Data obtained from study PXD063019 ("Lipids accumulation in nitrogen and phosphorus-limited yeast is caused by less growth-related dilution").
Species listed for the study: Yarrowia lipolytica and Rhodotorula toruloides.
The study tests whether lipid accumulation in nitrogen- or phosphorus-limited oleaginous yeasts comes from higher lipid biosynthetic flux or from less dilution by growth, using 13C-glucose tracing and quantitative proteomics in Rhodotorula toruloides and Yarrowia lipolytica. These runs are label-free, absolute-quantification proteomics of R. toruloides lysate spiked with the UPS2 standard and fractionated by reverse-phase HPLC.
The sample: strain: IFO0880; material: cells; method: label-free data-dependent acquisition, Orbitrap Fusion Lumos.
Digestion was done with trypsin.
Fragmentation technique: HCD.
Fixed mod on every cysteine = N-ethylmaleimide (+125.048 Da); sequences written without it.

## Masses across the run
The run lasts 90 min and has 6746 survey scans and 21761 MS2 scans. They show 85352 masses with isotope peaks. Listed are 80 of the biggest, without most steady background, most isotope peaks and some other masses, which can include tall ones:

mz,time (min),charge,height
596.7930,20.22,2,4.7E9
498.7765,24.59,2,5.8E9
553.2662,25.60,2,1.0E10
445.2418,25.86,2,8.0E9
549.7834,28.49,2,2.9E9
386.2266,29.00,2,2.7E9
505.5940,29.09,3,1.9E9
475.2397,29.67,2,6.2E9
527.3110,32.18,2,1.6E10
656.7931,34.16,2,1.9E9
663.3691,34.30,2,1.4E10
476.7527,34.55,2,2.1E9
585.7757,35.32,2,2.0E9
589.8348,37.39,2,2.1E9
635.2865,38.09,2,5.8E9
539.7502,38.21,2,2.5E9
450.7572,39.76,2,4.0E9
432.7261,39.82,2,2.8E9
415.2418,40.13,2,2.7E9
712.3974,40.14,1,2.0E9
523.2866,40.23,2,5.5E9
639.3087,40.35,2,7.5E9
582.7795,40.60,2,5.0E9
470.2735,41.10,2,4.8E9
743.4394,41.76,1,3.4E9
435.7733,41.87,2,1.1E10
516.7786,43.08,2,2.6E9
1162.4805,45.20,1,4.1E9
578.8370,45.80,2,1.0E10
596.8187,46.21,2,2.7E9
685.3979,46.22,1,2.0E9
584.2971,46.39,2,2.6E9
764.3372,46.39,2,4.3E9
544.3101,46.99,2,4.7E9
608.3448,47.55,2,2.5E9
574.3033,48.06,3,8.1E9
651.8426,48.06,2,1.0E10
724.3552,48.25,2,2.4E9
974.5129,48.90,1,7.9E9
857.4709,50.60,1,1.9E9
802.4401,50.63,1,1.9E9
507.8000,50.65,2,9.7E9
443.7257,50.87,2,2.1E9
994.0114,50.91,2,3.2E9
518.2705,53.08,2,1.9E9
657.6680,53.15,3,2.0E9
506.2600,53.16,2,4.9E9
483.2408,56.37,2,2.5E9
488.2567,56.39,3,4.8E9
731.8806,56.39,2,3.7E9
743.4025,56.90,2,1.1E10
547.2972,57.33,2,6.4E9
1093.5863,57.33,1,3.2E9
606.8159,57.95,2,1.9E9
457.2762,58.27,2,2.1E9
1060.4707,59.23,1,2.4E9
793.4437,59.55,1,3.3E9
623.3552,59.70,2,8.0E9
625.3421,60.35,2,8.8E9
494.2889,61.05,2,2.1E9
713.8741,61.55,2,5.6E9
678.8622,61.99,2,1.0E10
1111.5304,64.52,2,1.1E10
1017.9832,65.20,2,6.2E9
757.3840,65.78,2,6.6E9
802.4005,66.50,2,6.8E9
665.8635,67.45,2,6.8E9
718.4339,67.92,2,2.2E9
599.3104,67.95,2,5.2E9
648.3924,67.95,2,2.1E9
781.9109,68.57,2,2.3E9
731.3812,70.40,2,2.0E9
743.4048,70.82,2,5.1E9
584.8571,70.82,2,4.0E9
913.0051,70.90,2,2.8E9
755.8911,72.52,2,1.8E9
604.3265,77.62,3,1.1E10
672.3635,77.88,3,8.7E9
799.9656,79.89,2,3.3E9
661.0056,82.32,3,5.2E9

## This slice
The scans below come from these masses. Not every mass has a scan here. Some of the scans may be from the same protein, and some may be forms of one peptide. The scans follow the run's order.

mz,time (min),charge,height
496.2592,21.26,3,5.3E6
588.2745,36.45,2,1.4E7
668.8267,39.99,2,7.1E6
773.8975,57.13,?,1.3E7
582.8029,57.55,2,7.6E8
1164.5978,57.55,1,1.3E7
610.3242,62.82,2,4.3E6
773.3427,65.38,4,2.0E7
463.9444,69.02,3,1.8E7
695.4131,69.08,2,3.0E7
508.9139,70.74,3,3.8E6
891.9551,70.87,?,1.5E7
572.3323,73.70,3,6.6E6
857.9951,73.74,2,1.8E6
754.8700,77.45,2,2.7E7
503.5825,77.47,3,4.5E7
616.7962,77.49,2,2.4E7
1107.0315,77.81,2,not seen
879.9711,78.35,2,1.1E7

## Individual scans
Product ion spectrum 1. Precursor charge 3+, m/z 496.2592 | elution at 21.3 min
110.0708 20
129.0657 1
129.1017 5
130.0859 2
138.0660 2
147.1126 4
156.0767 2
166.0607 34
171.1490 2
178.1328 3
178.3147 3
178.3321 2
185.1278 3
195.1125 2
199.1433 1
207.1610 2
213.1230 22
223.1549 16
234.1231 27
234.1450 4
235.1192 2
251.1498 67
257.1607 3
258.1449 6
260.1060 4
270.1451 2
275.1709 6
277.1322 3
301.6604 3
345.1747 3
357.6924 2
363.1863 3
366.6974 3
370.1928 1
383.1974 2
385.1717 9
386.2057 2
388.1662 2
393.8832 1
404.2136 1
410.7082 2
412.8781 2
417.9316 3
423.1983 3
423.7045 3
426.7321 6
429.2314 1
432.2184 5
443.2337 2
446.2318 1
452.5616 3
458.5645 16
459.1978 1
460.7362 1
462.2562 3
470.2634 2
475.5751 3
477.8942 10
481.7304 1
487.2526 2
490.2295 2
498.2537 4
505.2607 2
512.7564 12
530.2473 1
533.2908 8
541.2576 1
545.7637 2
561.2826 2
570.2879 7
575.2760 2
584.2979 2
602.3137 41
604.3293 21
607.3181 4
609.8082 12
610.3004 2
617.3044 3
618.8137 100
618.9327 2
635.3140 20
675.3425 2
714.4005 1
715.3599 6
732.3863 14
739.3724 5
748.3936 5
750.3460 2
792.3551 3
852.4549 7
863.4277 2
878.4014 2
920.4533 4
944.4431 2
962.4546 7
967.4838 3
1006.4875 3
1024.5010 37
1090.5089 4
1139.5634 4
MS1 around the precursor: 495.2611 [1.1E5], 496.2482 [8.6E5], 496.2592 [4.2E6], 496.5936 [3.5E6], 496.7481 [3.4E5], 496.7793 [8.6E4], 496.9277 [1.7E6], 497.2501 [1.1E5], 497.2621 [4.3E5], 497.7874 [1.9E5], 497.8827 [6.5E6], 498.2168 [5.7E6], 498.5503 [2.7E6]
Fragment annotation: none
Candidate sequences: unassigned

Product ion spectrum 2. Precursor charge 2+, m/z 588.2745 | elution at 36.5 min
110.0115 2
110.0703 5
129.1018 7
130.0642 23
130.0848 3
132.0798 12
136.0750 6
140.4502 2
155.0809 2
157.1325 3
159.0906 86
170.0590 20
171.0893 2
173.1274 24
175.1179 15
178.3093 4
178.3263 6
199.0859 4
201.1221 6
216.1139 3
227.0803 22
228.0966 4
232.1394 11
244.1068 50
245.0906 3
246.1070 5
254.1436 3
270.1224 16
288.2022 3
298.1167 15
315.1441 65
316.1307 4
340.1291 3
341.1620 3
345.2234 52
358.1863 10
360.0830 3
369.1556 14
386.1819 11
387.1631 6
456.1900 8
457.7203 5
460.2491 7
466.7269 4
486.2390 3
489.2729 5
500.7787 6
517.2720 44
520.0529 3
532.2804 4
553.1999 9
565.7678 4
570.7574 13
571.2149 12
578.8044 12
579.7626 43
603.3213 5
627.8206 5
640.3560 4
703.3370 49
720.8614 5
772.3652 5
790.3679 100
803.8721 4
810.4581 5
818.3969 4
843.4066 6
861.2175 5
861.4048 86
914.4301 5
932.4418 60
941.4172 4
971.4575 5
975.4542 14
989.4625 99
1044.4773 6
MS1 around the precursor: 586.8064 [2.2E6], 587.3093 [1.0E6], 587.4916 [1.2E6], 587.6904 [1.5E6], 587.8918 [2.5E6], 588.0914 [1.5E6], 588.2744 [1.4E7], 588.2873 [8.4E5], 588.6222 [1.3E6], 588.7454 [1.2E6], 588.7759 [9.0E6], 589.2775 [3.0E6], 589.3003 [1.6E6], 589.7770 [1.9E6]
Fragment annotation:
175.12: y1 +R
232.14: y2 +G
345.22: y3 +I
460.25: y4 +D
517.27: y5 +G
703.34: y7 +DA
790.37: y8 +S
861.40: y9 +A
932.44: y10 +A
466.73: y10^2
989.46: y11 +G
244.11: b2 +WG
315.14: b3 +A
386.18: b4 +A
914.43: y10-18
457.72: y10-18^2
971.46: y11-18
216.11: a2
358.19: a4
579.76: precursor-17^2
159.09: imm(W)
Candidate sequences:
* WGAASDAGDIGR: 0.99
Protein: Regulator of chromosome condensation 1/beta-lactamase-inhibitor protein II (FGENESH: predicted gene_2.214, A0A0K3C676)

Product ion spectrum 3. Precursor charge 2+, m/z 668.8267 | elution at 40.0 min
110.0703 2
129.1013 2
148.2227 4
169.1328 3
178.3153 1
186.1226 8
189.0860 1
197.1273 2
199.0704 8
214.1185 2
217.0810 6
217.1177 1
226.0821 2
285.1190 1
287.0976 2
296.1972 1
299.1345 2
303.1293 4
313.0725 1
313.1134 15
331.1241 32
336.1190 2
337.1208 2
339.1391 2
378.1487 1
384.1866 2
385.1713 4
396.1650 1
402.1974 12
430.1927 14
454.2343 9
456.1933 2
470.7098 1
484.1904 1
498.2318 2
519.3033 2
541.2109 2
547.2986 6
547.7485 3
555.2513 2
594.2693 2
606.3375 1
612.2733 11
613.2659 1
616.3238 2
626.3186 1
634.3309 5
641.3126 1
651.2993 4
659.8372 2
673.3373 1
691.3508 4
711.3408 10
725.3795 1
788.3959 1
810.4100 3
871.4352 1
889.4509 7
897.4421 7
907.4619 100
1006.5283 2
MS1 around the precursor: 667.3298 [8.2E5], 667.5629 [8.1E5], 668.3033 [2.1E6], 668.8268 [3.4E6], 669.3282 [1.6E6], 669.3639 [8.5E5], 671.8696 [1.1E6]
Fragment annotation:
217.12: y2 +PT
498.23: y5 +HSG
555.25: y6 +G
612.27: y7 +G
711.34: y8 +V
810.41: y9 +V
907.46: y10 +P
454.23: y10^2
1006.53: y11 +V
217.08: b2 +DT
331.12: b3 +N
430.19: b4 +V
626.32: b6 +PV
725.38: b7 +V
889.45: y10-18
199.07: b2-18
313.11: b3-18
189.09: a2
303.13: a3
402.20: a4
169.13: VP-28 internal
186.12: NV-28 internal
197.13: VP internal
214.12: NV internal
296.20: VPV internal
339.14: GGHS internal
547.30: PVVGGH internal
110.07: imm(H)
Candidate sequences:
* DTNVPVVGGHSGPT: 0.99
Protein: malate dehydrogenase (FGENESH: predicted gene_15.109, A0A0K3CQJ5)

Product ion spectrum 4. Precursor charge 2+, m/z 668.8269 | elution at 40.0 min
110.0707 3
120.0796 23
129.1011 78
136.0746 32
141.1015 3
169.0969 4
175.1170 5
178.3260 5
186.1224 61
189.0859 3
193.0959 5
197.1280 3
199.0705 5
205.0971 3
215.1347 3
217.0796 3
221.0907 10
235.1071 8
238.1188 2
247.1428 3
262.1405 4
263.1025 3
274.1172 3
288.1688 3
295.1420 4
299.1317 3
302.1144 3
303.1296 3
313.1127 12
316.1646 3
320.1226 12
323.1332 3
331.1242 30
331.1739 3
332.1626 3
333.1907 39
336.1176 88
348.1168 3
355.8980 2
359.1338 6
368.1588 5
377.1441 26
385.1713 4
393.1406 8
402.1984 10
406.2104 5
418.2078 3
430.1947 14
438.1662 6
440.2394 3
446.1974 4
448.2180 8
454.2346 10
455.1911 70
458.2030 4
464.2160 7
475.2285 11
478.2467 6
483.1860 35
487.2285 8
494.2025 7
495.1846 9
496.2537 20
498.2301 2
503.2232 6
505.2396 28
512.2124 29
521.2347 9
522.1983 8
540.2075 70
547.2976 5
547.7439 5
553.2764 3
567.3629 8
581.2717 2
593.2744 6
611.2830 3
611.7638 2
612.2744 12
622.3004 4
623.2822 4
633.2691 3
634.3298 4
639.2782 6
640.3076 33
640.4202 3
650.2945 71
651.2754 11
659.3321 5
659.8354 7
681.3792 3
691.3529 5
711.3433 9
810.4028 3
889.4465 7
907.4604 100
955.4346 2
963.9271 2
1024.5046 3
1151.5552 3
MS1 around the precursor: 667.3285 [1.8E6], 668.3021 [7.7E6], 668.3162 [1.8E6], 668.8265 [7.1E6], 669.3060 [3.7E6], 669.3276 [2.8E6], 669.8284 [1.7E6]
Same precursor as scan 3 and at about the same time. The peaks in common include that scan's b3, b4, y5, y7, y8, y9, y10 and y10^2.
Fragment annotation:
498.23: y5
612.27: y7 +GG
711.34: y8 +V
810.40: y9 +V
907.46: y10 +P
454.23: y10^2
217.08: b2 +DT
331.12: b3 +N
430.19: b4 +V
889.45: y10-18
199.07: b2-18
313.11: b3-18
189.09: a2
303.13: a3
402.20: a4
110.07: imm(H)
Candidate sequences:
* DTNVPVVGGHSGPT: 0.99
Protein: malate dehydrogenase (FGENESH: predicted gene_15.109, A0A0K3CQJ5)

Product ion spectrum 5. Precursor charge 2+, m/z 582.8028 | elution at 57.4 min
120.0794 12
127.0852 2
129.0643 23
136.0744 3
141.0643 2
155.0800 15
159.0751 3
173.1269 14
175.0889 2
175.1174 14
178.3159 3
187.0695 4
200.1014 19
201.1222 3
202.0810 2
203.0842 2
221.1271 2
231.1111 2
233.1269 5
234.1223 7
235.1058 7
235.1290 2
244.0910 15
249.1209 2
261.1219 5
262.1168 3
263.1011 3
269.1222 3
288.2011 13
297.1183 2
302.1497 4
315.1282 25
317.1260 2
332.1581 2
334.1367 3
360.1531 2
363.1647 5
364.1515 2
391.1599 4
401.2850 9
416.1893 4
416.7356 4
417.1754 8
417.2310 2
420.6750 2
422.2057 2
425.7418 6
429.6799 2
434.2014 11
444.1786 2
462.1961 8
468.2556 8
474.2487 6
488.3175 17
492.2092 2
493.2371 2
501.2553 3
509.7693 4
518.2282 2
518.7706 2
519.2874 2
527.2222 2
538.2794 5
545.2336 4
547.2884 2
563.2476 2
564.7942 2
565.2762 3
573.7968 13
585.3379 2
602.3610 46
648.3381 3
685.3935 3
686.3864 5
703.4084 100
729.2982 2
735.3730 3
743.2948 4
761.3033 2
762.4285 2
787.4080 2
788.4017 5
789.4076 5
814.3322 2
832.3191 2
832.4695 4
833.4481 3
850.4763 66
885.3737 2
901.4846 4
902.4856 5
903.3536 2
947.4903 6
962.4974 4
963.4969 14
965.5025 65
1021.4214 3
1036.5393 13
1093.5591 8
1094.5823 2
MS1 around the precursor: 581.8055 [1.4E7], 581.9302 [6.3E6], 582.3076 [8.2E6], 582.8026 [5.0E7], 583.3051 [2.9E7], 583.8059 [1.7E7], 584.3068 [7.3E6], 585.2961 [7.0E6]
Fragment annotation:
175.12: y1 +R
288.20: y2 +L
401.29: y3 +L
488.32: y4 +S
602.36: y5 +N
703.41: y6 +T
850.48: y7 +F
425.74: y7^2
965.50: y8 +D
1036.54: y9 +A
518.77: y9^2
1093.56: y10 +G
547.29: y10^2
129.06: b2 +AG
200.10: b3 +A
315.13: b4 +D
462.20: b5 +F
563.25: b6 +T
585.34: y5-17
685.39: y6-18
686.39: y6-17
832.47: y7-18
833.45: y7-17
416.74: y7-18^2
417.23: y7-17^2
947.49: y8-18
474.25: y8-18^2
509.77: y9-18^2
538.28: y10-18^2
297.12: b4-18
545.23: b6-18
434.20: a5
573.80: precursor-18^2
159.08: AD-28 internal
173.13: SL-28 internal
187.07: AD internal
201.12: SL internal
202.08: NS internal
221.13: FT-28 internal
231.11: FT-18 internal
235.11: DF-28 internal
244.09: GAD internal
249.12: FT internal
263.10: DF internal
334.14: ADF internal
363.16: FTN internal
364.15: DFT internal
391.16: GADF internal
120.08: imm(F)
Candidate sequences:
* AGADFTNSLLR: 0.99
Protein: malate dehydrogenase (FGENESH: predicted gene_15.109, A0A0K3CQJ5)

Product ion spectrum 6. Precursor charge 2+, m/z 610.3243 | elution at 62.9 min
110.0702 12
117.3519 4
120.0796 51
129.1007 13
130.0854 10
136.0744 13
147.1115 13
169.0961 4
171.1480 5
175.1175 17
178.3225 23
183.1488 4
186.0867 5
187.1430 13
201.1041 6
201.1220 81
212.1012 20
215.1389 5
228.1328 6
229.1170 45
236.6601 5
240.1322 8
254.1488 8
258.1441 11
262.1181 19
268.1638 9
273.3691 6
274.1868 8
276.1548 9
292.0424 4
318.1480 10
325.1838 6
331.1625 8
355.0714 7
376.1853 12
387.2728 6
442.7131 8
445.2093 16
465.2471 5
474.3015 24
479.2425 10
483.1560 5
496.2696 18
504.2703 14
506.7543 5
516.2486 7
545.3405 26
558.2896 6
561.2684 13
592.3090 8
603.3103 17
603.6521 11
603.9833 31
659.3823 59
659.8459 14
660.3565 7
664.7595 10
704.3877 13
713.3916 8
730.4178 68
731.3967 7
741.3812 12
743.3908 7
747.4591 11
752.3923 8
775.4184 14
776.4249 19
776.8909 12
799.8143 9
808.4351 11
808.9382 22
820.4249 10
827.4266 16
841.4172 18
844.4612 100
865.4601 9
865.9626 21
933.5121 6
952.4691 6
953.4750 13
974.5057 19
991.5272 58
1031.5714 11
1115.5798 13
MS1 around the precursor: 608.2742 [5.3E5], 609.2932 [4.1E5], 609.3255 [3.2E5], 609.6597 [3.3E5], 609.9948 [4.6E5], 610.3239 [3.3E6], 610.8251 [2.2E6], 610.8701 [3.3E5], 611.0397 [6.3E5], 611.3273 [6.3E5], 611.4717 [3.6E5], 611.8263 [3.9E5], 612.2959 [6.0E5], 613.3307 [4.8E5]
Fragment annotation:
175.12: y1 +R
274.19: y2 +V
387.27: y3 +I
474.30: y4 +S
545.34: y5 +A
659.38: y6 +N
730.42: y7 +A
844.46: y8 +N
991.53: y9 +F
496.27: y9^2
229.12: b2 +DL
376.19: b3 +F
561.27: b5 +NA
713.39: y7-17
827.43: y8-17
974.51: y9-17
201.12: a2
186.09: NA internal
262.12: FN internal
120.08: imm(F)
Candidate sequences:
* DLFNANASIVR: 0.99
Protein: malate dehydrogenase (FGENESH: predicted gene_15.109, A0A0K3CQJ5)

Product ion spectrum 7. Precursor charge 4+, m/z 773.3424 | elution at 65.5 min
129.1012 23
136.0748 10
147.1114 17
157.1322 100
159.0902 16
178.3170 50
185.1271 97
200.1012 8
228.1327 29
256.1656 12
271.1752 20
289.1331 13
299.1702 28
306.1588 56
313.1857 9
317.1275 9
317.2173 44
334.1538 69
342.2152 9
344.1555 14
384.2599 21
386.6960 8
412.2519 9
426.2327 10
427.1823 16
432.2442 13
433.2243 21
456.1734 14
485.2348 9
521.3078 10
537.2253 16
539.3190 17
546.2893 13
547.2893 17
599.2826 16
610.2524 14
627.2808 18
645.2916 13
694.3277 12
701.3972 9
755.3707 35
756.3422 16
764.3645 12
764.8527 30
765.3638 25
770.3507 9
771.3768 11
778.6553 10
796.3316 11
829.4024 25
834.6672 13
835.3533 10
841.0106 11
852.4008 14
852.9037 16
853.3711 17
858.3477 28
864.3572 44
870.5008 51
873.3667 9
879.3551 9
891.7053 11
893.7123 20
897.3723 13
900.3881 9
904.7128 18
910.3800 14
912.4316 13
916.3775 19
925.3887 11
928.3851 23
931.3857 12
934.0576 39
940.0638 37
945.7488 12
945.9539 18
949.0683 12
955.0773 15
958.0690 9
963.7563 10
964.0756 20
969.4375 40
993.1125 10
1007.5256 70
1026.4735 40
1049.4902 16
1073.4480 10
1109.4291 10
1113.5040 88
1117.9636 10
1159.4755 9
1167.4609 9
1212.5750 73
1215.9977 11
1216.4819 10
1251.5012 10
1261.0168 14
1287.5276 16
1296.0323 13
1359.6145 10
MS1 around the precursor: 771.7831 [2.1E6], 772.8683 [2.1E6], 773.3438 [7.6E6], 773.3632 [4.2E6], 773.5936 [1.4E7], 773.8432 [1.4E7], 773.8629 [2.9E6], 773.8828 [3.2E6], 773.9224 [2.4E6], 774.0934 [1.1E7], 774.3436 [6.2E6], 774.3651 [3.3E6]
Fragment annotation:
147.11: y1 +K
317.22: y3 +GL
432.24: y4 +D
546.29: y5 +N
796.33: y7 +PE(al)
853.37: y8 +G
427.18: y8^2
1073.45: y10 +GY
537.23: y10^2
893.71: y24^3
945.75: y26^3 +GV
993.11: y28^3 +AA
185.13: b2 +LA
256.17: b3 +A
313.19: b4 +G
412.25: b5 +V
129.10: y1-18
835.35: y8-18
1296.03: y23-17^2
694.33: b14-18^2
157.13: a2
384.26: a5
200.10: AAG internal
228.13: AGV internal
299.17: AAGV internal
136.07: imm(Y)
Candidate sequences:
* LAAGVAADVGHCNTPSTCVGYGPENDGLK and an aluminium ion in place of three protons (+23.958 Da), position not fixed by the fragments: 0.40
* something unlisted: 0.60
Protein: malate dehydrogenase (FGENESH: predicted gene_15.109, A0A0K3CQJ5), if the peptide is right

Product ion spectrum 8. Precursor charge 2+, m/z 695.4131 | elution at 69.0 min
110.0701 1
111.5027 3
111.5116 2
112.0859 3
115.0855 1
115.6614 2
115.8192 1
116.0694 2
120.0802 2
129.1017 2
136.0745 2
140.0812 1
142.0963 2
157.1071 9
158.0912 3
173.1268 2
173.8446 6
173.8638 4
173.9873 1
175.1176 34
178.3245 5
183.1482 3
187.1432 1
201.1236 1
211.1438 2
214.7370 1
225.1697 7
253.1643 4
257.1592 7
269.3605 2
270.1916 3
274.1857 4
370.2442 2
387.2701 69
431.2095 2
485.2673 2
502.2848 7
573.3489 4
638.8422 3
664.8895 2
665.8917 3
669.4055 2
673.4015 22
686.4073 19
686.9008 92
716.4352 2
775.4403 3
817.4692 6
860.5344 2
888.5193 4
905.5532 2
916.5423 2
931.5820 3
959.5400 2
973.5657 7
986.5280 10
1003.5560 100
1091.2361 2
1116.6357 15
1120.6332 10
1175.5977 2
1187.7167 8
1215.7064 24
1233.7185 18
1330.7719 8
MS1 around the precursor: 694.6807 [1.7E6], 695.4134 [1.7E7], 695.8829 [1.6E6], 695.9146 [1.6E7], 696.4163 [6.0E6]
Fragment annotation:
175.12: y1 +R
274.19: y2 +V
387.27: y3 +I
716.44: y6 +TLD
817.47: y7 +T
916.54: y8 +V
973.57: y9 +G
1120.63: y10 +F
1233.72: y11 +L
270.19: b2 +RL
573.35: b5 +FGV
775.44: b7 +TT
888.52: b8 +L
1003.56: b9 +D
502.28: b9^2
1116.64: b10 +I
1215.71: b11 +V
157.11: y1-18
158.09: y1-17
257.16: y2-17
370.24: y3-17
485.27: y4-17
253.16: b2-17
986.53: b9-17
860.53: a8
1187.72: a11
686.41: precursor-18^2
686.90: precursor-17^2
173.13: VT-28 internal
201.12: VT internal
431.21: TTLD internal
112.09: imm(R-17)
120.08: imm(F)
Candidate sequences:
* RLFGVTTLDIVR: 0.99
Protein: malate dehydrogenase (FGENESH: predicted gene_15.109, A0A0K3CQJ5)

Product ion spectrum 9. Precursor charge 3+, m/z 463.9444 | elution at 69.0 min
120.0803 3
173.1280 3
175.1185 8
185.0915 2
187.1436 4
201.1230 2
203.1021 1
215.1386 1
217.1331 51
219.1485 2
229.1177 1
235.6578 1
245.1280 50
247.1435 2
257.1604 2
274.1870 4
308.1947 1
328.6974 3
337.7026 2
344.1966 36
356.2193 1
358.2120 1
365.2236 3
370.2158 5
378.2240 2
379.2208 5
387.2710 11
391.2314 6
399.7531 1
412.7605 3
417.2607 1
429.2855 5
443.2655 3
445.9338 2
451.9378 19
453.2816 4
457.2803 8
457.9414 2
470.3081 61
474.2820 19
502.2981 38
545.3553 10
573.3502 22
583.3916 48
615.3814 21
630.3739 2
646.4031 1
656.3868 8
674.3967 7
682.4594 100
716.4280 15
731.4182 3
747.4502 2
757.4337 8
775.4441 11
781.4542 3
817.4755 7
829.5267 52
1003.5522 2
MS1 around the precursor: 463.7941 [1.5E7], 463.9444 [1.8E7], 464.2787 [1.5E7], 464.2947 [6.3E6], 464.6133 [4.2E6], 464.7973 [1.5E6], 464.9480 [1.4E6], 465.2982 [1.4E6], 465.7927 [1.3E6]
Same neutral mass as scan 8, at another charge and at about the same time. Shared peaks include that scan's b5, b7, b9, y1, y2, y3, y6 and y7.
Fragment annotation:
175.12: y1 +R
274.19: y2 +V
387.27: y3 +I
502.30: y4 +D
615.38: y5 +L
308.19: y5^2
716.43: y6 +T
817.48: y7 +T
417.26: b3 +RLF
474.28: b4 +G
573.35: b5 +V
674.40: b6 +T
337.70: b6^2
775.44: b7 +T
1003.55: b9 +LD
257.16: y2-17
656.39: b6-18
328.70: b6-18^2
757.43: b7-18
379.22: b7-18^2
545.36: a5
646.40: a6
747.45: a7
457.94: precursor-18^3
120.08: imm(F)
Candidate sequences:
* RLFGVTTLDIVR: 0.99
Protein: malate dehydrogenase (FGENESH: predicted gene_15.109, A0A0K3CQJ5)

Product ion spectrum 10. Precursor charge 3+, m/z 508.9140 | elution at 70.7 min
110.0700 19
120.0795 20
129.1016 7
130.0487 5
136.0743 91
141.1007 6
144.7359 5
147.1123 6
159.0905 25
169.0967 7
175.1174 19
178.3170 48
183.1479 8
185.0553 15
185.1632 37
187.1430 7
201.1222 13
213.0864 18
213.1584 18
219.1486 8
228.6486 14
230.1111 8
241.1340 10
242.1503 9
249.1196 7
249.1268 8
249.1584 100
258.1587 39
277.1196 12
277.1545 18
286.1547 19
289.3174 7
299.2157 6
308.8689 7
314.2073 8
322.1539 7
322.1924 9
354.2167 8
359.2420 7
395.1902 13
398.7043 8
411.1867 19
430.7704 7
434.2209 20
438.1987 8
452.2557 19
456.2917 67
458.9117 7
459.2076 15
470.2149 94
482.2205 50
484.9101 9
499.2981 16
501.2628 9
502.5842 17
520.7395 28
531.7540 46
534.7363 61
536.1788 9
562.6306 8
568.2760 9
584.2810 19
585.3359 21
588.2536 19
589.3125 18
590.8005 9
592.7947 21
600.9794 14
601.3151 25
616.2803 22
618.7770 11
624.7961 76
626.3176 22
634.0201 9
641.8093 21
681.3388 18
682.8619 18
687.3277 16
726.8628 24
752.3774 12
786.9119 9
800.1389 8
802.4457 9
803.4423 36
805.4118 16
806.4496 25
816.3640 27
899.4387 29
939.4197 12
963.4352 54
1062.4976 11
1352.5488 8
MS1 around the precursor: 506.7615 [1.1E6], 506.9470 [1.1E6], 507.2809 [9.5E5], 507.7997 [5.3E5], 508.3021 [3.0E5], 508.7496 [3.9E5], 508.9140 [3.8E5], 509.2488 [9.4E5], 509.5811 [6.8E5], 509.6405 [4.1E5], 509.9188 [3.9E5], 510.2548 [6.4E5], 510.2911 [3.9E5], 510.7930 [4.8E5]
Fragment annotation:
175.12: y1 +R
322.15: y2 +M(ox)
459.21: y3 +H
230.11: y3^2
588.25: y4 +E
687.33: y5 +V
816.36: y6 +E
963.44: y7 +F
482.22: y7^2
1062.50: y8 +V
531.75: y8^2
624.80: y9^2 +W
681.34: y10^2 +L
277.15: b2 +YL
899.44: y7-64
592.79: y9-64^2
616.28: y9-17^2
249.16: a2
110.07: imm(H)
120.08: imm(F)
136.07: imm(Y)
159.09: imm(W)
Candidate sequences:
* YLWVFEVEHM(ox)R: 0.99
Protein: Ribosome assembly factor mrt4 (RHTO0S_02e11034g, A0A061AP37)

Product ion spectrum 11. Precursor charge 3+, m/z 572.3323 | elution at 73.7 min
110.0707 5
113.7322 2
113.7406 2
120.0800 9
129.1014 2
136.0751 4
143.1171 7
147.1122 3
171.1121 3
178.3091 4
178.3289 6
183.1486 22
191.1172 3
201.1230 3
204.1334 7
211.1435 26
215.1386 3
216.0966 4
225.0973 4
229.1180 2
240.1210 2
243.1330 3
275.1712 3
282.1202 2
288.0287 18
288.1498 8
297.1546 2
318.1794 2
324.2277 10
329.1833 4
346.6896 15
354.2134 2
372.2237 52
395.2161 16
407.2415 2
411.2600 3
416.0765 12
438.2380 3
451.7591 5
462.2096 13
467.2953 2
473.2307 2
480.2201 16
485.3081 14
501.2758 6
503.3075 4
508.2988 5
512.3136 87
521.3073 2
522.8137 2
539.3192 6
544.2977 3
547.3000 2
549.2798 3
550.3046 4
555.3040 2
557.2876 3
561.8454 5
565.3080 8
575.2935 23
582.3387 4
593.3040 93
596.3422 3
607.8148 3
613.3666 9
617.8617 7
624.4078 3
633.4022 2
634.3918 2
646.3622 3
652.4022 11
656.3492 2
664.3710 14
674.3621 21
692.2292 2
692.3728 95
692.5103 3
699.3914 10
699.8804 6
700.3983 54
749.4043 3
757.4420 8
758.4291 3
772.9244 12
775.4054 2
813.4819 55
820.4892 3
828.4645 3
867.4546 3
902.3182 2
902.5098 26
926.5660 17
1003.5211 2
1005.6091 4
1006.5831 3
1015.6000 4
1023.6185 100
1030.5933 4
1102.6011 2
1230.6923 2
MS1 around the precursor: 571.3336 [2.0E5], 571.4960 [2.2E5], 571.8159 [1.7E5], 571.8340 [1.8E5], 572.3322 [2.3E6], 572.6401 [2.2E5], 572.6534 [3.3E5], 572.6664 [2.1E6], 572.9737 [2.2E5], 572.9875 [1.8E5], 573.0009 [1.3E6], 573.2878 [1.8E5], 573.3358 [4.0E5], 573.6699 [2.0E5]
Fragment annotation:
147.11: y1 +K
204.13: y2 +G
275.17: y3 +A
372.22: y4 +P
485.31: y5 +L
613.37: y6 +Q
700.40: y7 +S
813.48: y8 +L
407.24: y8^2
926.57: y9 +L
1023.62: y10 +P
512.31: y10^2
561.85: y11^2 +V
225.10: b2 +HS
282.12: b3 +G
480.22: b5 +PT
593.30: b6 +I
297.15: b6^2
692.37: b7 +V
346.69: b7^2
395.22: b8^2 +P
902.51: b9 +L
451.76: b9^2
1015.60: b10 +L
508.30: b10^2
1230.69: b12 +SQ
129.10: y1-18
354.21: y4-18
596.34: y6-17
1005.61: y10-18
1006.58: y10-17
503.31: y10-18^2
462.21: b5-18
575.29: b6-18
288.15: b6-18^2
674.36: b7-18
565.31: a6
183.15: PL-28 internal
201.12: LS internal
211.14: PL internal
215.14: TI internal
216.10: SQ internal
324.23: PLL internal
329.18: LSQ internal
411.26: PTIV internal
539.32: PLLSQ internal
652.40: PLLSQL internal
110.07: imm(H)
Candidate sequences:
* HSGPTIVPLLSQLPAGK: 0.99
Protein: malate dehydrogenase (FGENESH: predicted gene_15.109, A0A0K3CQJ5)

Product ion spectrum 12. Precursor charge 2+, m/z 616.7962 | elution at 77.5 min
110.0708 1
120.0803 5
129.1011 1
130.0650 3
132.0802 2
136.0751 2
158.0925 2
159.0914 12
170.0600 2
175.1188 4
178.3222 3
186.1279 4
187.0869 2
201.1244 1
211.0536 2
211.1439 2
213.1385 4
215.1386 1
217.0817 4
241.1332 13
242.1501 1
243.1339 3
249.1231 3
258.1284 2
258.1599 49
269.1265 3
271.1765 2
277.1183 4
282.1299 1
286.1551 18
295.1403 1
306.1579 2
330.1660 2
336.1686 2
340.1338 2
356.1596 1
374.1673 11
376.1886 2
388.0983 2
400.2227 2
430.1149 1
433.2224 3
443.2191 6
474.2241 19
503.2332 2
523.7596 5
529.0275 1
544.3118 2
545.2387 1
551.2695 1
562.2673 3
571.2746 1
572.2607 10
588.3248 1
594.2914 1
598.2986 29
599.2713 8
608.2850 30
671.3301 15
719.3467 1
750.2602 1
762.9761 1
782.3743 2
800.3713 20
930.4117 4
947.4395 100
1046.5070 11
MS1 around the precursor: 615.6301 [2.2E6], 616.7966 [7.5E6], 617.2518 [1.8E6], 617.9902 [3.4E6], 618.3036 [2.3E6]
Fragment annotation:
175.12: y1 +R
306.16: y2 +M
443.22: y3 +H
572.26: y4 +E
671.33: y5 +V
336.17: y5^2
800.37: y6 +E
947.44: y7 +F
474.22: y7^2
1046.51: y8 +V
523.76: y8^2
286.16: b2 +WV
433.22: b3 +F
562.27: b4 +E
158.09: y1-17
930.41: y7-17
258.16: a2
608.29: precursor-17^2
249.12: FE-28 internal
277.12: FE internal
376.19: VFE internal
110.07: imm(H)
120.08: imm(F)
159.09: imm(W)
Candidate sequences:
* WVFEVEHMR: 0.99
Protein: Ribosome assembly factor mrt4 (RHTO0S_02e11034g, A0A061AP37)

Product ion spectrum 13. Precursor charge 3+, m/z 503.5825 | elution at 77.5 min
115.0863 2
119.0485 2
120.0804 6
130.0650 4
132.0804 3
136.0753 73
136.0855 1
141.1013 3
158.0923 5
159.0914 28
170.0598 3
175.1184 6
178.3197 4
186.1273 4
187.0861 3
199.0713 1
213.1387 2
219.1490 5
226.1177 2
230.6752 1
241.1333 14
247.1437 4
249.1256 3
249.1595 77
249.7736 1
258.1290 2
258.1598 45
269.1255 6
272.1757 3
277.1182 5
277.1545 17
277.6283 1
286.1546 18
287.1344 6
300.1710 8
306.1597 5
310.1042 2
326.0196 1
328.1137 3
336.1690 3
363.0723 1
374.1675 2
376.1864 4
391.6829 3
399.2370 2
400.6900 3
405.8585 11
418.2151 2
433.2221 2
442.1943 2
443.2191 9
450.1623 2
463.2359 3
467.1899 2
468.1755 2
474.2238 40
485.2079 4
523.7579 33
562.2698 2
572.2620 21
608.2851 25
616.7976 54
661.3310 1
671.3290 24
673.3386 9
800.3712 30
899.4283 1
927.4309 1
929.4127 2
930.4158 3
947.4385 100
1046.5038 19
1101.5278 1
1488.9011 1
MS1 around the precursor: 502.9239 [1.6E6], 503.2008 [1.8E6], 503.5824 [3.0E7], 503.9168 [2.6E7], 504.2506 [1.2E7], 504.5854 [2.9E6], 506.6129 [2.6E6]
Against scan 10, the neutral mass is about 15.99 Da lighter. Recurring here: scan 10's b2 and y1. Shifted by that mass: scan 10's y2 to 306.16, y3 to 443.22, y4 to 572.26, y5 to 671.33, y6 to 800.37.
Fragment annotation:
175.12: y1 +R
306.16: y2 +M
443.22: y3 +H
572.26: y4 +E
671.33: y5 +V
336.17: y5^2
800.37: y6 +E
400.69: y6^2
947.44: y7 +F
474.22: y7^2
1046.50: y8 +V
523.76: y8^2
616.80: y9^2 +W
673.34: y10^2 +L
277.15: b2 +YL
463.24: b3 +W
158.09: y1-17
277.63: y4-18^2
391.68: y6-18^2
930.42: y7-17
608.29: y9-17^2
249.16: a2
219.15: VF-28 internal
247.14: VF internal
249.13: FE-28 internal
258.16: WV-28 internal
272.18: LW-28 internal
277.12: FE internal
286.15: WV internal
300.17: LW internal
376.19: VFE internal
399.24: LWV internal
433.22: WVF internal
562.27: WVFE internal
120.08: imm(F)
136.08: imm(Y)
159.09: imm(W)
Candidate sequences:
* YLWVFEVEHMR: 0.99
Protein: Ribosome assembly factor mrt4 (RHTO0S_02e11034g, A0A061AP37)

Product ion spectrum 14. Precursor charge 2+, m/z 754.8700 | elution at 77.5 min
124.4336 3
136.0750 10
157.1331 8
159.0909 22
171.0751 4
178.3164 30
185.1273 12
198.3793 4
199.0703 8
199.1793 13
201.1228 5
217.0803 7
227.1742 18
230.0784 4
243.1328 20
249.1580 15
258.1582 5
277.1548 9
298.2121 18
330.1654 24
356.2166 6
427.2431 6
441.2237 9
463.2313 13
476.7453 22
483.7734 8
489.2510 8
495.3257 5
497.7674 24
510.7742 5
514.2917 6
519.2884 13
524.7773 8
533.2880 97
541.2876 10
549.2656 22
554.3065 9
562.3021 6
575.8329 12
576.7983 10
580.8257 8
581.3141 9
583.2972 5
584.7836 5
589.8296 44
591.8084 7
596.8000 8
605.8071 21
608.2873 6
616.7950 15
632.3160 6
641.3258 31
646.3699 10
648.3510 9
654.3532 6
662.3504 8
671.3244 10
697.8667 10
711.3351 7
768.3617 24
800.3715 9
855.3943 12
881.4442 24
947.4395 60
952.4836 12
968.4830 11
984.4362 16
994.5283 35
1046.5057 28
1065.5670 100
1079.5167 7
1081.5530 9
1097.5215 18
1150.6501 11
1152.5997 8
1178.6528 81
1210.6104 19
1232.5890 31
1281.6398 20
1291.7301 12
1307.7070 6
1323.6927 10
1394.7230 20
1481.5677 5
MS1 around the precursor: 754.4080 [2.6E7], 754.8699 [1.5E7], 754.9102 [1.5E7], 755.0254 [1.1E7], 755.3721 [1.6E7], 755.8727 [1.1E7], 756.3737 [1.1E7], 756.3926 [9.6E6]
The same neutral mass as scan 13, at another charge and at about the same time. Recurring here: that scan's b2, b3, y5, y6, y7, y8 and y9^2.
Fragment annotation:
671.32: y5
800.37: y6 +E
947.44: y7 +F
1046.51: y8 +V
1232.59: y9 +W
616.80: y9^2
277.15: b2 +YL
463.23: b3 +W
562.30: b4 +V
608.29: y9-17^2
249.16: a2
136.08: imm(Y)
159.09: imm(W)
Candidate sequences:
* YLWVFEVEHMR: 0.99
Protein: Ribosome assembly factor mrt4 (RHTO0S_02e11034g, A0A061AP37)

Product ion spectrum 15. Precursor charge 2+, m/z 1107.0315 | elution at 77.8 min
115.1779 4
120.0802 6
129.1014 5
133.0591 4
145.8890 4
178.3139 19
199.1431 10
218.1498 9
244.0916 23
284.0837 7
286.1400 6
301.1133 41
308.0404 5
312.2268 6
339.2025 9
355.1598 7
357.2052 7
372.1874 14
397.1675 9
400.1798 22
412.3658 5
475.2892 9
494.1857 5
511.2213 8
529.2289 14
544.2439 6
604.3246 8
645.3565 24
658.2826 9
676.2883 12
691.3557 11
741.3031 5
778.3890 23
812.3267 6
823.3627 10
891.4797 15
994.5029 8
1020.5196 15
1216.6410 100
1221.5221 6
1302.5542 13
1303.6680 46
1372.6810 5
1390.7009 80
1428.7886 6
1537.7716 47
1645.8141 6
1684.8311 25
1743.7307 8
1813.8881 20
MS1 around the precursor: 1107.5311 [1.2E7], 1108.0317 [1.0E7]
Fragment annotation:
218.15: y2 +AK
475.29: y5 +GTV
604.32: y6 +E
691.36: y7 +S
778.39: y8 +S
891.48: y9 +L
1020.52: y10 +E
1216.64: y12 +PV
1303.67: y13 +S
1390.70: y14 +S
1537.77: y15 +F
1684.83: y16 +F
1813.89: y17 +E
244.09: b2 +DQ
301.11: b3 +G
400.18: b4 +V
529.23: b5 +E
676.29: b6 +F
823.36: b7 +F
129.10: y1-18
1372.68: y14-18
284.08: b3-17
511.22: b5-18
658.28: b6-18
372.19: a4
286.14: GVE internal
120.08: imm(F)
Candidate sequences:
* DQGVEFFSSPVELSSEGTVAK: 0.99
Protein: malate dehydrogenase (FGENESH: predicted gene_15.109, A0A0K3CQJ5)

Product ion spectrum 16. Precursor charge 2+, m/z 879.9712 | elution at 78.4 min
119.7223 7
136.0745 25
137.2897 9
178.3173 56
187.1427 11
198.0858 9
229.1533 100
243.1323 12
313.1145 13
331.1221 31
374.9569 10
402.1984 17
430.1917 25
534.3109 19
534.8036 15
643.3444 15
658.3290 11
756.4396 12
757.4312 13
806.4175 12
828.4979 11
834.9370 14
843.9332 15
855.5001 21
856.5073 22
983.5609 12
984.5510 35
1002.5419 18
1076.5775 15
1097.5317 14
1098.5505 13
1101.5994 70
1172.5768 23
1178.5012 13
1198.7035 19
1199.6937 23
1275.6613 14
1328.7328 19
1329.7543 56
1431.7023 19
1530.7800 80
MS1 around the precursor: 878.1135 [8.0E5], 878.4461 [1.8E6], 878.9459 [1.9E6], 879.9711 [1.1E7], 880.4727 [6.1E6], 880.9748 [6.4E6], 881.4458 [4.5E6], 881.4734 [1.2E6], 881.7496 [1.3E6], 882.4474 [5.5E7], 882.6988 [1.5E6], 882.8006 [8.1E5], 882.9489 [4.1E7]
Against scan 4, this peptide measures about 422.29 Da heavier. Shared peaks include scan 4's b3 and b4. Moved by the same mass: that scan's y10 to 1329.75 (y14 here).
Fragment annotation:
229.15: y2 +PL
1329.75: y14
331.12: b3 +DTN
430.19: b4 +V
1431.70: b15
1530.78: b16 +V
313.11: b3-18
402.20: a4
Candidate sequences:
* DTNVPVVGGHSGPTIVPL: 0.60
* something unlisted: 0.40
Protein: malate dehydrogenase (FGENESH: predicted gene_15.109, A0A0K3CQJ5), if the peptide is right

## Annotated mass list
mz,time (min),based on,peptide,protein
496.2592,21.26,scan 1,unknown,-
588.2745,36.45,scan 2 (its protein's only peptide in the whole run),WGAASDAGDIGR,Regulator of chromosome condensation 1/beta-lactamase-inhibitor protein II (A0A0K3C676) (rests on one peptide)
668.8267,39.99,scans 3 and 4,DTNVPVVGGHSGPT,malate dehydrogenase (A0A0K3CQJ5)
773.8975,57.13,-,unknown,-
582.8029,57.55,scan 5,AGADFTNSLLR,malate dehydrogenase (A0A0K3CQJ5)
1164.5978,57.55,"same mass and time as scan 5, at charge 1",AGADFTNSLLR,malate dehydrogenase (A0A0K3CQJ5)
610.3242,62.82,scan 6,DLFNANASIVR,malate dehydrogenase (A0A0K3CQJ5)
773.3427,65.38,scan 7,LAAGVAADVGHCNTPSTCVGYGPENDGLK + an aluminium ion in place of three protons (+23.958 Da) (site open) (only a guess),"malate dehydrogenase (A0A0K3CQJ5), if the peptide is right"
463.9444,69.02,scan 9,RLFGVTTLDIVR,malate dehydrogenase (A0A0K3CQJ5)
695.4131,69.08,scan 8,RLFGVTTLDIVR,malate dehydrogenase (A0A0K3CQJ5)
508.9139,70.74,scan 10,YLWVFEVEHM(ox)R,Ribosome assembly factor mrt4 (A0A061AP37)
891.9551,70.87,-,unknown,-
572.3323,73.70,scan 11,HSGPTIVPLLSQLPAGK,malate dehydrogenase (A0A0K3CQJ5)
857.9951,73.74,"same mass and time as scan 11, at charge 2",HSGPTIVPLLSQLPAGK,malate dehydrogenase (A0A0K3CQJ5)
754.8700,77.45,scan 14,YLWVFEVEHMR,Ribosome assembly factor mrt4 (A0A061AP37)
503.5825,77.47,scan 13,YLWVFEVEHMR,Ribosome assembly factor mrt4 (A0A061AP37)
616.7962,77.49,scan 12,WVFEVEHMR,Ribosome assembly factor mrt4 (A0A061AP37)
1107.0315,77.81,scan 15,DQGVEFFSSPVELSSEGTVAK,malate dehydrogenase (A0A0K3CQJ5)
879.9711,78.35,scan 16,DTNVPVVGGHSGPTIVPL (uncertain),"malate dehydrogenase (A0A0K3CQJ5), if the peptide is right"

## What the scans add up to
- Scans 3, 4, 5, 6, 8, 9, 11 and 15: 6 peptides of malate dehydrogenase (FGENESH: predicted gene_15.109, A0A0K3CQJ5). These scans cover residues 2197-2207, 2250-2261, 2276-2301, 2342-2352 and 2373-2393 of its 2428 residues. Scans 7 and 16 may belong here too.
- Scans 10, 12, 13 and 14: 2 peptides of Ribosome assembly factor mrt4 (RHTO0S_02e11034g, A0A061AP37). These scans cover residues 39-49 of its 229 residues.